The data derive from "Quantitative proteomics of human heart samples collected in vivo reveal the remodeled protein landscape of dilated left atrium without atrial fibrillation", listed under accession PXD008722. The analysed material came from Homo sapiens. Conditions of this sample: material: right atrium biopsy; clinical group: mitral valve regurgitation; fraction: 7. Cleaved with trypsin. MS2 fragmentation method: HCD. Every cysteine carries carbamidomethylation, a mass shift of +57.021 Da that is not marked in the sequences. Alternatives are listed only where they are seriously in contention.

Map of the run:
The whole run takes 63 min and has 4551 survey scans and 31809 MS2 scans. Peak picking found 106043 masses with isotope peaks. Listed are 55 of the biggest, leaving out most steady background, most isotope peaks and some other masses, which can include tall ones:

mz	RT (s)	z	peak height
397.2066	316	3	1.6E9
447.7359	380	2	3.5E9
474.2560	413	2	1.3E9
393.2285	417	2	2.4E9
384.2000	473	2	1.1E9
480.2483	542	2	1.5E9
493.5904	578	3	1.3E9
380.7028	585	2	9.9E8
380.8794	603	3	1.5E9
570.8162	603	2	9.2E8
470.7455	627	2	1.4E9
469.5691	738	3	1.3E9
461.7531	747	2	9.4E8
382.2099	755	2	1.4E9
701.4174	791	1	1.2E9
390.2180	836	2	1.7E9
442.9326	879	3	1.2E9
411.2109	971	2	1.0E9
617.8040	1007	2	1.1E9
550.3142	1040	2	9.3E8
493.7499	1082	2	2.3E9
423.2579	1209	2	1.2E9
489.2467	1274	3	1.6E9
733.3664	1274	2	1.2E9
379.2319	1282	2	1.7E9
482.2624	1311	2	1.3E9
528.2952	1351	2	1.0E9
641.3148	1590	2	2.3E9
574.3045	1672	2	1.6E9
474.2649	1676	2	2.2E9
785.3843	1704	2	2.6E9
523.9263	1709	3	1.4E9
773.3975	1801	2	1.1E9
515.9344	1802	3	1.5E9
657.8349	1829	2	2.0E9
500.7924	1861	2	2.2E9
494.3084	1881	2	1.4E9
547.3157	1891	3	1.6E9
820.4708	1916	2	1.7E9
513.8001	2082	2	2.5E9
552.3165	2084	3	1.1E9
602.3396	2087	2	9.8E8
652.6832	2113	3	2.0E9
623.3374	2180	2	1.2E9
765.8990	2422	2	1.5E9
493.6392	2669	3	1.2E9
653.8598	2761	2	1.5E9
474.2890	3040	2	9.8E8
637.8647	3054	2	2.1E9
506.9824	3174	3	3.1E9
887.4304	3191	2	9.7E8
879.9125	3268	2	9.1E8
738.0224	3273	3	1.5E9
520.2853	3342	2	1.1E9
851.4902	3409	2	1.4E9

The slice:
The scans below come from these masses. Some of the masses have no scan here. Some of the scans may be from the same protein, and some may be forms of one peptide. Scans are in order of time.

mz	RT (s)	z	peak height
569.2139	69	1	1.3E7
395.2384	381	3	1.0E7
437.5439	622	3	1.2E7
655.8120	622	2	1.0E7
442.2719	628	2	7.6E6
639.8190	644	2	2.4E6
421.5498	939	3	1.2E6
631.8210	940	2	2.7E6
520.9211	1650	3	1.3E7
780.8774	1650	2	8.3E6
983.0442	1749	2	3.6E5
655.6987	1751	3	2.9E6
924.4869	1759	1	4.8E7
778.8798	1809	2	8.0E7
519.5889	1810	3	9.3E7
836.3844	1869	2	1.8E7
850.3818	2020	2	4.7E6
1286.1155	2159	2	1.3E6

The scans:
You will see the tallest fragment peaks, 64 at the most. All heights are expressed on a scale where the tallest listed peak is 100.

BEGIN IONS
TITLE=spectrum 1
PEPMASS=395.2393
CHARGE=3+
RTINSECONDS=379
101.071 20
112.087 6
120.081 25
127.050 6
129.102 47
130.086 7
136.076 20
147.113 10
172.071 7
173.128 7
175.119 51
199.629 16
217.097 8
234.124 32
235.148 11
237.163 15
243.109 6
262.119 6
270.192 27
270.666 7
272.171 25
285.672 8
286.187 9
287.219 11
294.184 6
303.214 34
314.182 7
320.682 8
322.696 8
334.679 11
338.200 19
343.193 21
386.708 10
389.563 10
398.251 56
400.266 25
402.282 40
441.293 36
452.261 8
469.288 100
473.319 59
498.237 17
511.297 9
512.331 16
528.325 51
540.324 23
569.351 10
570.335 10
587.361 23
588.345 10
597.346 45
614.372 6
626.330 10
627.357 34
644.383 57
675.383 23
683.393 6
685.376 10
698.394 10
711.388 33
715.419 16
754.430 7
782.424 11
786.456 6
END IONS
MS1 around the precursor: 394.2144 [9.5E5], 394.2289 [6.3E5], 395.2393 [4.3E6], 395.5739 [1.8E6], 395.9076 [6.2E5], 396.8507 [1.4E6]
Assignment: RLQAAGNAVKR - firm, 99%
Protein: Talin-1 (TLN1, Q9Y490) (or a close relative)
Peak annotations: immonium Q at 101.071, immonium R-NH3 at 112.087, GN internal at 172.071, y1 at 175.119, b3++ at 199.629, b4++ at 235.148, y4++ at 237.163, AGN internal at 243.109, b2 at 270.192, b5++ at 270.666, y5-NH3++ at 285.672, y2-NH3 at 286.187, y5++ at 294.184, y2 at 303.214, y6-NH3++ at 314.182, y6++ at 322.696, precursor-NH3+++ at 389.563, b3 at 398.251, y3 at 402.282, a4 at 441.293, b4-NH3 at 452.261, b4 at 469.288, y4 at 473.319, a5 at 512.331, b5 at 540.324, a6 at 569.351, y5-NH3 at 570.335, y5 at 587.361, b6 at 597.346, y6-NH3 at 627.357, y6 at 644.383, a7 at 683.393, y7-NH3 at 698.394, b7 at 711.388, y7 at 715.419, a8 at 754.430, b8 at 782.424, y8 at 786.456

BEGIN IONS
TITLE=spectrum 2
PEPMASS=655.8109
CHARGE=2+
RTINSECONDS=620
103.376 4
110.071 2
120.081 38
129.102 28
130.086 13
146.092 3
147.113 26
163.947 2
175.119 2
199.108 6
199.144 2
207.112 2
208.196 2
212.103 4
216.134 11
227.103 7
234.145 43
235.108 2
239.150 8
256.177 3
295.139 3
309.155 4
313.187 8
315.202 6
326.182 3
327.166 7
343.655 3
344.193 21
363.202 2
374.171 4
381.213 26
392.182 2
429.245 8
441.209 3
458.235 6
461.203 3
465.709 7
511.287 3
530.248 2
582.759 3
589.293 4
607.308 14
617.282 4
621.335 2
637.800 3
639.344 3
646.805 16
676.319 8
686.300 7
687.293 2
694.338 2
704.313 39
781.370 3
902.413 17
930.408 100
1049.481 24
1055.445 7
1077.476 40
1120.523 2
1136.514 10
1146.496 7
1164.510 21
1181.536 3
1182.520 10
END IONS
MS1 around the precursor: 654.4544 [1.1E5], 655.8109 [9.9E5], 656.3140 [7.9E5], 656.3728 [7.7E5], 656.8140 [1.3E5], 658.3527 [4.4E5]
Assignment: VRNCSSPEFSK - firm, 99%
Protein: Copine-1 (CPNE1, Q99829)
Peak annotations: immonium F at 120.081, y1-H2O at 129.102, y1-NH3 at 130.086, y1 at 147.113, PE-CO internal at 199.108, FS-CO internal at 207.112, y2-H2O at 216.134, PE internal at 227.103, y2 at 234.145, FS internal at 235.108, b2-NH3 at 239.150, b2 at 256.177, b6-H2O++ at 343.655, y3-H2O at 363.202, PEF internal at 374.171, y3 at 381.213, b7-H2O++ at 392.182, SPEF internal at 461.203, b8++ at 465.709, b4 at 530.248, b10++ at 582.759, y5-H2O at 589.293, y5 at 607.308, b5 at 617.282, precursor-H2O++ at 646.805, a6 at 676.319, b6-H2O at 686.300, b6-NH3 at 687.293, y6 at 694.338, b6 at 704.313, y7 at 781.370, a8 at 902.413, b8 at 930.408, a9 at 1049.481, y9 at 1055.445, b9 at 1077.476, a10 at 1136.514, b10-H2O at 1146.496, b10 at 1164.510

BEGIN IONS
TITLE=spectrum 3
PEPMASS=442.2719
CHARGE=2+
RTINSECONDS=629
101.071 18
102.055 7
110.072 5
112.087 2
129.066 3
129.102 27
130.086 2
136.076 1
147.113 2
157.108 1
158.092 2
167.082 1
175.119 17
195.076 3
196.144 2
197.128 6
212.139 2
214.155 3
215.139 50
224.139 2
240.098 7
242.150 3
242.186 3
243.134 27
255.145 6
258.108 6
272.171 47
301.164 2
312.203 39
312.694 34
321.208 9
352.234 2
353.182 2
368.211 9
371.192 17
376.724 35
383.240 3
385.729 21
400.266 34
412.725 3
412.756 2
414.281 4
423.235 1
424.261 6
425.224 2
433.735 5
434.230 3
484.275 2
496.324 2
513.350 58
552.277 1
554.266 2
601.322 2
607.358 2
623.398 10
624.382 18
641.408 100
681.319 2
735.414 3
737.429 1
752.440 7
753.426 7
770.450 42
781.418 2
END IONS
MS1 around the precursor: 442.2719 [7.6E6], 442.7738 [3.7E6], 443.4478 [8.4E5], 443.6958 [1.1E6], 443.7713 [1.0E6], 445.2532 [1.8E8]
Assignment: LEQLKPR - firm, 99%
Protein: Talin-1 (TLN1, Q9Y490) (or a close relative)
Peak annotations: immonium Q at 101.071, immonium E at 102.055, immonium R-NH3 at 112.087, y1-H2O at 157.108, y1-NH3 at 158.092, y1 at 175.119, QL-CO internal at 214.155, a2 at 215.139, EQ-H2O internal at 240.098, QL internal at 242.150, LK internal at 242.186, b2 at 243.134, y2-NH3 at 255.145, EQ internal at 258.108, y2 at 272.171, y5-NH3++ at 312.694, y5++ at 321.208, b3-H2O at 353.182, b3 at 371.192, y6-H2O++ at 376.724, y3-NH3 at 383.240, y6++ at 385.729, y3 at 400.266, b4 at 484.275, y4-NH3 at 496.324, y4 at 513.350, y5-NH3 at 624.382, y5 at 641.408, y6-H2O at 752.440, y6-NH3 at 753.426, y6 at 770.450

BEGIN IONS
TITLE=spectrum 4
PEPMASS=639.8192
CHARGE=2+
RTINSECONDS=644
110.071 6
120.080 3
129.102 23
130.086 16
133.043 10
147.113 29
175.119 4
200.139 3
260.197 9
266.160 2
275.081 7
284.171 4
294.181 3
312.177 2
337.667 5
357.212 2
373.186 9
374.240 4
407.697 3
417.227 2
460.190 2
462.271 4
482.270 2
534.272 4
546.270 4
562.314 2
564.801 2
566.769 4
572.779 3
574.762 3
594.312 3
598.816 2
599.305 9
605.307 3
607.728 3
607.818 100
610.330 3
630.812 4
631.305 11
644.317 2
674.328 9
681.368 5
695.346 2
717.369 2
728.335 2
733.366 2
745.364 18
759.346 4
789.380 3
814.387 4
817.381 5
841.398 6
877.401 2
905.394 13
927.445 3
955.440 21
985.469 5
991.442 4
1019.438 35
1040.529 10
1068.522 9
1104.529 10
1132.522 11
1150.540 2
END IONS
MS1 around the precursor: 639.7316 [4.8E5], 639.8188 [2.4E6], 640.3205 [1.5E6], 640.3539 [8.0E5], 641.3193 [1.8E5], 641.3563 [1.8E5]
Assignment: RLM[Oxidation]EQACNIK - firm, 99%
Protein: Rab GTPase-activating protein 1-like (RABGAP1L, Q5R372)
Peak annotations: y1-H2O at 129.102, y1-NH3 at 130.086, immonium C(cam) at 133.043, y1 at 147.113, y2 at 260.197, CN internal at 275.081, b5++ at 337.667, y3-NH3 at 357.212, b6++ at 373.186, y3 at 374.240, b3 at 417.227, b4-CH4SO at 482.270, y4 at 534.272, b4 at 546.270, b9++ at 566.769, y5 at 605.307, precursor-CH4SO++ at 607.818, b5-CH4SO at 610.330, precursor-H2O++ at 630.812, precursor-NH3++ at 631.305, b5 at 674.328, b6-CH4SO at 681.368, a6 at 717.369, b6-NH3 at 728.335, y6 at 733.366, b6 at 745.364, b7-CH4SO at 841.398, a7 at 877.401, b7 at 905.394, b8-CH4SO at 955.440, a8 at 991.442, b8 at 1019.438, b9-CH4SO at 1068.522, a9 at 1104.529, b9 at 1132.522

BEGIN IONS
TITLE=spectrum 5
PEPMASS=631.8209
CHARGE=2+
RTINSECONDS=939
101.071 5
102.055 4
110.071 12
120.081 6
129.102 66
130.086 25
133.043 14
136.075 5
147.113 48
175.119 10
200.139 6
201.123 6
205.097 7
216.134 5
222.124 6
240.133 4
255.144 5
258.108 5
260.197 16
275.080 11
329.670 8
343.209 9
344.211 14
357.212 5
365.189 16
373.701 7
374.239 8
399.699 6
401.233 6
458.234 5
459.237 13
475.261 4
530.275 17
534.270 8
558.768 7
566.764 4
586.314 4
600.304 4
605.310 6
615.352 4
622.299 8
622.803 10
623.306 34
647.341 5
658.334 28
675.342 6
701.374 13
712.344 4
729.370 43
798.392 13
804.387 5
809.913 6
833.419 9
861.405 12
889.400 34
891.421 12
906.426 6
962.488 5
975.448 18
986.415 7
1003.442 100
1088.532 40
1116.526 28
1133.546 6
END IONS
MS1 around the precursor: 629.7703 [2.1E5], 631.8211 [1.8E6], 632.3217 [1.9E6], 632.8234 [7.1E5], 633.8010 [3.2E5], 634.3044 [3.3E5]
Compared with scan 4, this peptide measures about 16.00 Da lighter. The peaks in common include scan 4's y1, y2, y3, y4 and y5. Moved by the same mass, divided by the ion's charge: scan 4's b3 to 401.233, b4 to 530.275, b5 to 658.334, b5++ to 329.670, b6 to 729.370.
Assignment: RLMEQACNIK - firm, 99%
Protein: Rab GTPase-activating protein 1-like (RABGAP1L, Q5R372)
Peak annotations: immonium Q at 101.071, immonium E at 102.055, y1-H2O at 129.102, y1-NH3 at 130.086, immonium C(cam) at 133.043, y1 at 147.113, EQ internal at 258.108, y2 at 260.197, CN internal at 275.080, b5++ at 329.670, y3-NH3 at 357.212, b6++ at 365.189, y3 at 374.239, b3 at 401.233, b4 at 530.275, y4 at 534.270, b9++ at 558.768, y5 at 605.310, precursor-NH3++ at 623.306, b5 at 658.334, a6 at 701.374, b6-NH3 at 712.344, b6 at 729.370, a7 at 861.405, b7 at 889.400, a8 at 975.448, b8-NH3 at 986.415, b8 at 1003.442, a9 at 1088.532, b9 at 1116.526

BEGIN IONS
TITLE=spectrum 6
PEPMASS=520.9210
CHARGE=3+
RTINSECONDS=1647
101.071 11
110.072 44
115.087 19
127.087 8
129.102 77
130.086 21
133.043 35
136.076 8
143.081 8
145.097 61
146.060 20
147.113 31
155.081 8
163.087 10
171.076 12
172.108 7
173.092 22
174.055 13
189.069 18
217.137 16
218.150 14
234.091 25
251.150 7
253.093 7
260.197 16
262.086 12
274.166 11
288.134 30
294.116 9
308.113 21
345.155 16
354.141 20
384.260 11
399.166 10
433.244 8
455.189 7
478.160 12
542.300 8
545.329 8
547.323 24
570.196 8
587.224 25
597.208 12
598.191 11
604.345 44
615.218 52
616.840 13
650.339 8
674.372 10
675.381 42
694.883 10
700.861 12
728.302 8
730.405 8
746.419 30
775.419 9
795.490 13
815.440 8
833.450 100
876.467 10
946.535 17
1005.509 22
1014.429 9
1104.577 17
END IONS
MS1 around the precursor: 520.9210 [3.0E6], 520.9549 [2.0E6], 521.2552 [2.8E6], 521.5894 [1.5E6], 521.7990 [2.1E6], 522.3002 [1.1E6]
Assignment: CTTDHISAAGPW[Trp->Kynurenin]LK - good, 90%
Protein: Aconitate hydratase, mitochondrial (ACO2, Q99798)
Peak annotations: immonium H at 110.072, AA-CO internal at 115.087, GP-CO internal at 127.087, y1-H2O at 129.102, y1-NH3 at 130.086, a1 at 133.043, AA internal at 143.081, y1 at 147.113, GP internal at 155.081, a2 at 234.091, HI internal at 251.150, DH internal at 253.093, y2 at 260.197, b2 at 262.086, y4++ at 274.166, PW[Trp->Kynurenin] internal at 288.134, b5++ at 308.113, GPW[Trp->Kynurenin] internal at 345.155, TDH internal at 354.141, b7-H2O++ at 399.166, y3-NH3 at 433.244, TTDH internal at 455.189, b4 at 478.160, y10++ at 542.300, y4 at 547.323, a5 at 587.224, b5-H2O at 597.208, y5 at 604.345, b5 at 615.218, y12++ at 650.339, y6 at 675.381, y13++ at 700.861, b6 at 728.302, y7 at 746.419, y8-H2O at 815.440, y8 at 833.450, y9 at 946.535, b10 at 1014.429

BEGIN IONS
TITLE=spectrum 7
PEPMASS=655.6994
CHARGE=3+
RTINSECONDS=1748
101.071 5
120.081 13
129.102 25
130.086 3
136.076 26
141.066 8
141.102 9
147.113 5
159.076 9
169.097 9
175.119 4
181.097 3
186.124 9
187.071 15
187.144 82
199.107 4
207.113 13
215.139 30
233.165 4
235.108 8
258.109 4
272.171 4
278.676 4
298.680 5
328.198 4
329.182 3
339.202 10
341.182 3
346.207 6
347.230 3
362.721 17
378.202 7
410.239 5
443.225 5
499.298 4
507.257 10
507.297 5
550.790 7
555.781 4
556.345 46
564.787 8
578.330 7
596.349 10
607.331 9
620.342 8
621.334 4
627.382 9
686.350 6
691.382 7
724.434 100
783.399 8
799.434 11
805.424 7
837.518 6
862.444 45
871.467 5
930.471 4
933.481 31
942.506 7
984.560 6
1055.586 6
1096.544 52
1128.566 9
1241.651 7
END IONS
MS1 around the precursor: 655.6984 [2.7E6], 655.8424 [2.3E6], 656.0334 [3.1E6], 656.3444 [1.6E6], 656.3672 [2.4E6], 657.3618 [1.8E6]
Assignment: AN[Deamidated]AGKPKDPTFIPAPIQAK - firm, 98%
Protein: Angiotensinogen (AGT, P01019)
Peak annotations: immonium Q at 101.071, immonium F at 120.081, y1-H2O at 129.102, y1-NH3 at 130.086, PA-CO internal at 141.102, y1 at 147.113, a2 at 159.076, PA internal at 169.097, PT-H2O internal at 181.097, GK internal at 186.124, b2 at 187.071, PT internal at 199.107, b3 at 258.109, y5++ at 278.676, y3-H2O at 328.198, y3-NH3 at 329.182, PIQ internal at 339.202, PKD internal at 341.182, y3 at 346.207, y7++ at 362.721, APIQ internal at 410.239, b5 at 443.225, b11-H2O++ at 555.781, y5 at 556.345, b11++ at 564.787, PAPIQA internal at 578.330, b12++ at 621.334, y6 at 627.382, PKDPTF internal at 686.350, y7 at 724.434, b8 at 783.399, y8 at 837.518, b9-H2O at 862.444, b11 at 1128.566, b12 at 1241.651

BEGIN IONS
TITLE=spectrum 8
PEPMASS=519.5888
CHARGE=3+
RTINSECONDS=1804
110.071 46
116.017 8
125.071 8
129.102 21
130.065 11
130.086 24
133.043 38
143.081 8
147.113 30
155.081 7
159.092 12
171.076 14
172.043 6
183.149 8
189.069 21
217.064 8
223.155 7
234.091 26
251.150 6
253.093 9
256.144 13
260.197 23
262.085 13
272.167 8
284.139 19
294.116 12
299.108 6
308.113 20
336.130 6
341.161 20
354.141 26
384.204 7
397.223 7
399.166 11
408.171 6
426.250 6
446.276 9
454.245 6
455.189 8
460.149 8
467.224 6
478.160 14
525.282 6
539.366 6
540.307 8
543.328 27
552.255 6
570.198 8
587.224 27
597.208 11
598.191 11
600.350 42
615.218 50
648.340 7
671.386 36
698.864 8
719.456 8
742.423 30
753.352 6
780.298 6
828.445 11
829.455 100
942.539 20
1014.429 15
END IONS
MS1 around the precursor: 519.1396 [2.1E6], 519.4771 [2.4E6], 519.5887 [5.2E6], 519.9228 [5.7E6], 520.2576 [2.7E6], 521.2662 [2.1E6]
Relative to scan 6, the neutral mass is about 4.00 Da lighter. Shared peaks include scan 6's b2, b4, b5, b5++, b10, y1 and y2. Moved by the same mass, divided by the ion's charge: that scan's y4 to 543.328, y4++ to 272.167, y5 to 600.350, y6 to 671.386, y7 to 742.423.
Assignment: CTTDHISAAGPWLK - firm, 99%
Protein: Aconitate hydratase, mitochondrial (ACO2, Q99798)
Peak annotations: immonium H at 110.071, y1-H2O at 129.102, y1-NH3 at 130.086, a1 at 133.043, AA internal at 143.081, y1 at 147.113, GP internal at 155.081, immonium W at 159.092, HI-CO internal at 223.155, a2 at 234.091, HI internal at 251.150, DH internal at 253.093, PW-CO internal at 256.144, y2 at 260.197, b2 at 262.085, y4++ at 272.167, PW internal at 284.139, b5-H2O++ at 299.108, b5++ at 308.113, TDH-H2O internal at 336.130, GPW internal at 341.161, TDH internal at 354.141, PWL internal at 397.223, b7-H2O++ at 399.166, b7++ at 408.171, y3 at 446.276, GPWL internal at 454.245, TTDH internal at 455.189, b4-H2O at 460.149, TDHI internal at 467.224, b4 at 478.160, y10++ at 540.307, y4 at 543.328, a5 at 587.224, b5-H2O at 597.208, y5 at 600.350, b5 at 615.218, y12++ at 648.340, y6 at 671.386, y13++ at 698.864, y7 at 742.423, y8 at 829.455, y9 at 942.539, b10 at 1014.429

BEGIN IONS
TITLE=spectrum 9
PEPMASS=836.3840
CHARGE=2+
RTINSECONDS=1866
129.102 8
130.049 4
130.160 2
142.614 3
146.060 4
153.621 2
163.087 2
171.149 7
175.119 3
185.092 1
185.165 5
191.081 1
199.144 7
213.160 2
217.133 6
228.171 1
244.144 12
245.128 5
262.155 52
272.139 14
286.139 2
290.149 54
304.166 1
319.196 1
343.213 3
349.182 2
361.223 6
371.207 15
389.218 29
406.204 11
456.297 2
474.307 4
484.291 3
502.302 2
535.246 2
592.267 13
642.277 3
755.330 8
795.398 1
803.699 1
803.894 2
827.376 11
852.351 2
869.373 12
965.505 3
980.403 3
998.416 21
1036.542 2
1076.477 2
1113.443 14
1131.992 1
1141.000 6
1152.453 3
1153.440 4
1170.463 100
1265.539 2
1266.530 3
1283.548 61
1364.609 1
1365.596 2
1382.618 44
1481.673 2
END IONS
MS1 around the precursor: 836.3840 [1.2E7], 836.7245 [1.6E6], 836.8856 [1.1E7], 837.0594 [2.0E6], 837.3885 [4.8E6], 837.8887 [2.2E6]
Assignment: W[Trp->Kynurenin]VVIGDENYGEGSSR - good, 90%
Protein: Aconitate hydratase, mitochondrial (ACO2, Q99798)
Peak annotations: a1 at 163.087, VV-CO internal at 171.149, y1 at 175.119, VI-CO internal at 185.165, VV internal at 199.144, VI internal at 213.160, b2-H2O at 272.139, IGD internal at 286.139, b2 at 290.149, y3 at 349.182, a3 at 361.223, b3-H2O at 371.207, b3 at 389.218, y4 at 406.204, a4 at 474.307, b4-H2O at 484.291, b4 at 502.302, y5 at 535.246, y6 at 592.267, y12++ at 642.277, y7 at 755.330, precursor-H2O++ at 827.376, y8-NH3 at 852.351, y8 at 869.373, y9-H2O at 980.403, y9 at 998.416, y10 at 1113.443, y11-H2O at 1152.453, y11-NH3 at 1153.440, y11 at 1170.463, y12-H2O at 1265.539, y12-NH3 at 1266.530, y12 at 1283.548, y13-H2O at 1364.609, y13-NH3 at 1365.596, y13 at 1382.618, y14 at 1481.673

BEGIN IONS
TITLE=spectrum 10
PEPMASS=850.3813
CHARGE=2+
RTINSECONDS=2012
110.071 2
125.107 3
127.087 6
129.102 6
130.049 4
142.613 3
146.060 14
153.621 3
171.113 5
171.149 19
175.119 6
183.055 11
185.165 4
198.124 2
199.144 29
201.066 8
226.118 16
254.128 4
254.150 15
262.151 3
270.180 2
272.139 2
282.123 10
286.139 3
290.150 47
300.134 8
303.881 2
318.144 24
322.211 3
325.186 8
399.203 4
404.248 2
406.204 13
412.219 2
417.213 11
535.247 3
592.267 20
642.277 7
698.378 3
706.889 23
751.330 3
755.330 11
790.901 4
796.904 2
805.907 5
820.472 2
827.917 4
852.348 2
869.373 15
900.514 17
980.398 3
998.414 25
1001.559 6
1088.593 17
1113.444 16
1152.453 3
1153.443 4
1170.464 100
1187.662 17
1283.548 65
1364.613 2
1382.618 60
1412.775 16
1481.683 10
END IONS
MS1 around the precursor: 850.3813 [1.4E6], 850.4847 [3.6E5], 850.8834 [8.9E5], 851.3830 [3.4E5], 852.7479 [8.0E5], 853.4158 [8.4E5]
Relative to scan 9, this peptide measures about 27.99 Da heavier. Recurring here: that scan's y8, y9, y10, y11, y12, y12++, y13 and y14. Shifted by that mass: that scan's b2 to 318.144, b3 to 417.213.
Assignment: W[Dioxidation]VVIGDENYGEGSSR - good, 90%
Protein: Aconitate hydratase, mitochondrial (ACO2, Q99798)
Peak annotations: IG internal at 171.113, VV-CO internal at 171.149, y1 at 175.119, VV internal at 199.144, y2 at 262.151, VIG internal at 270.180, IGD internal at 286.139, a2 at 290.150, b2-H2O at 300.134, b2 at 318.144, b3-H2O at 399.203, y4 at 406.204, b3 at 417.213, y5 at 535.247, y6 at 592.267, y12++ at 642.277, y7 at 755.330, y8-NH3 at 852.348, y8 at 869.373, y9-H2O at 980.398, y9 at 998.414, y10 at 1113.444, y11-H2O at 1152.453, y11-NH3 at 1153.443, y11 at 1170.464, y12 at 1283.548, y13-H2O at 1364.613, y13 at 1382.618, y14 at 1481.683

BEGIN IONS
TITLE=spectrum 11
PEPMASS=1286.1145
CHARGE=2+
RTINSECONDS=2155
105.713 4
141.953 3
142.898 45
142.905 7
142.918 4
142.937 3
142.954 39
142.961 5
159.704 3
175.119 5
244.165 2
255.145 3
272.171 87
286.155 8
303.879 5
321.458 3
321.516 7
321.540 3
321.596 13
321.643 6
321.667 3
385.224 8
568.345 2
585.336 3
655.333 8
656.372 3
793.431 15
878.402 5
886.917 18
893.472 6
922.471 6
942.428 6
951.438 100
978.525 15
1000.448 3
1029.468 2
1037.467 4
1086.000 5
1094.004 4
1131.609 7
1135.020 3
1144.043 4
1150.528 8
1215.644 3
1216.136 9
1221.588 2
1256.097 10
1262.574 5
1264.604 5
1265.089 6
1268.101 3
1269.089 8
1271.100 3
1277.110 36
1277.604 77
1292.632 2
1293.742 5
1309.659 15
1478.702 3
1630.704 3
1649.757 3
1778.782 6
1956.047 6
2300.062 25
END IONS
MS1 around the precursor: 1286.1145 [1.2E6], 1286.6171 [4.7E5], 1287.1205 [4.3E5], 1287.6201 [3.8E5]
Assignment: WVVIGDENYGEGSSREHAALEPR - firm, 99%
Protein: Aconitate hydratase, mitochondrial (ACO2, Q99798)
Peak annotations: y1 at 175.119, y2-NH3 at 255.145, y2 at 272.171, b2 at 286.155, b3 at 385.224, y5 at 585.336, y12++ at 655.333, y6 at 656.372, y7 at 793.431, y16-NH3++ at 878.402, y16++ at 886.917, y8 at 922.471, y17-H2O++ at 942.428, y17++ at 951.438, y18-NH3++ at 1000.448, b19++ at 1029.468, y19++ at 1037.467, y20++ at 1094.004, y21-NH3++ at 1135.020, b21++ at 1150.528, b11 at 1262.574, precursor-H2O++ at 1277.110, precursor-NH3++ at 1277.604, y12-NH3 at 1292.632, y12 at 1309.659, y14-NH3 at 1478.702, b15 at 1649.757, b16 at 1778.782, b21 at 2300.062

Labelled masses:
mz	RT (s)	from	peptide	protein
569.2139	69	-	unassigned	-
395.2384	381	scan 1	RLQAAGNAVKR	TLN1 (or a close relative)
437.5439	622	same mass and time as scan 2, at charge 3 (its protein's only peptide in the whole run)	VRNCSSPEFSK	CPNE1 (rests on one peptide)
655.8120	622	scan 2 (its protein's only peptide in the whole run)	VRNCSSPEFSK	CPNE1 (rests on one peptide)
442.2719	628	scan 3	LEQLKPR	TLN1 (or a close relative)
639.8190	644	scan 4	RLM[Oxidation]EQACNIK	RABGAP1L
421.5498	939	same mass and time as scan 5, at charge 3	RLMEQACNIK	RABGAP1L
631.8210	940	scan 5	RLMEQACNIK	RABGAP1L
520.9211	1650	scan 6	CTTDHISAAGPW[Trp->Kynurenin]LK	ACO2
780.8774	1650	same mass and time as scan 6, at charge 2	CTTDHISAAGPW[Trp->Kynurenin]LK	ACO2
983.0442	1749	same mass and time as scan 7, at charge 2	AN[Deamidated]AGKPKDPTFIPAPIQAK	AGT
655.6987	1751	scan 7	AN[Deamidated]AGKPKDPTFIPAPIQAK	AGT
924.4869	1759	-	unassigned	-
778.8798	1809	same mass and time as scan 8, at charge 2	CTTDHISAAGPWLK	ACO2
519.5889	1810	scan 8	CTTDHISAAGPWLK	ACO2
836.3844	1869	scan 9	W[Trp->Kynurenin]VVIGDENYGEGSSR	ACO2
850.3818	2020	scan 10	W[Dioxidation]VVIGDENYGEGSSR	ACO2
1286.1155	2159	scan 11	WVVIGDENYGEGSSREHAALEPR	ACO2

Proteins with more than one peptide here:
- Scans 1 and 3: 2 peptides of Talin-1 (TLN1, Q9Y490). These scans cover residues 2323-2329 and 2455-2465 of its 2541 residues. Each could also come from a close relative.
- Scans 6, 8, 9, 10 and 11: 3 peptides of Aconitate hydratase, mitochondrial (ACO2, Q99798). These scans cover residues 592-605 and 657-679 of its 780 residues.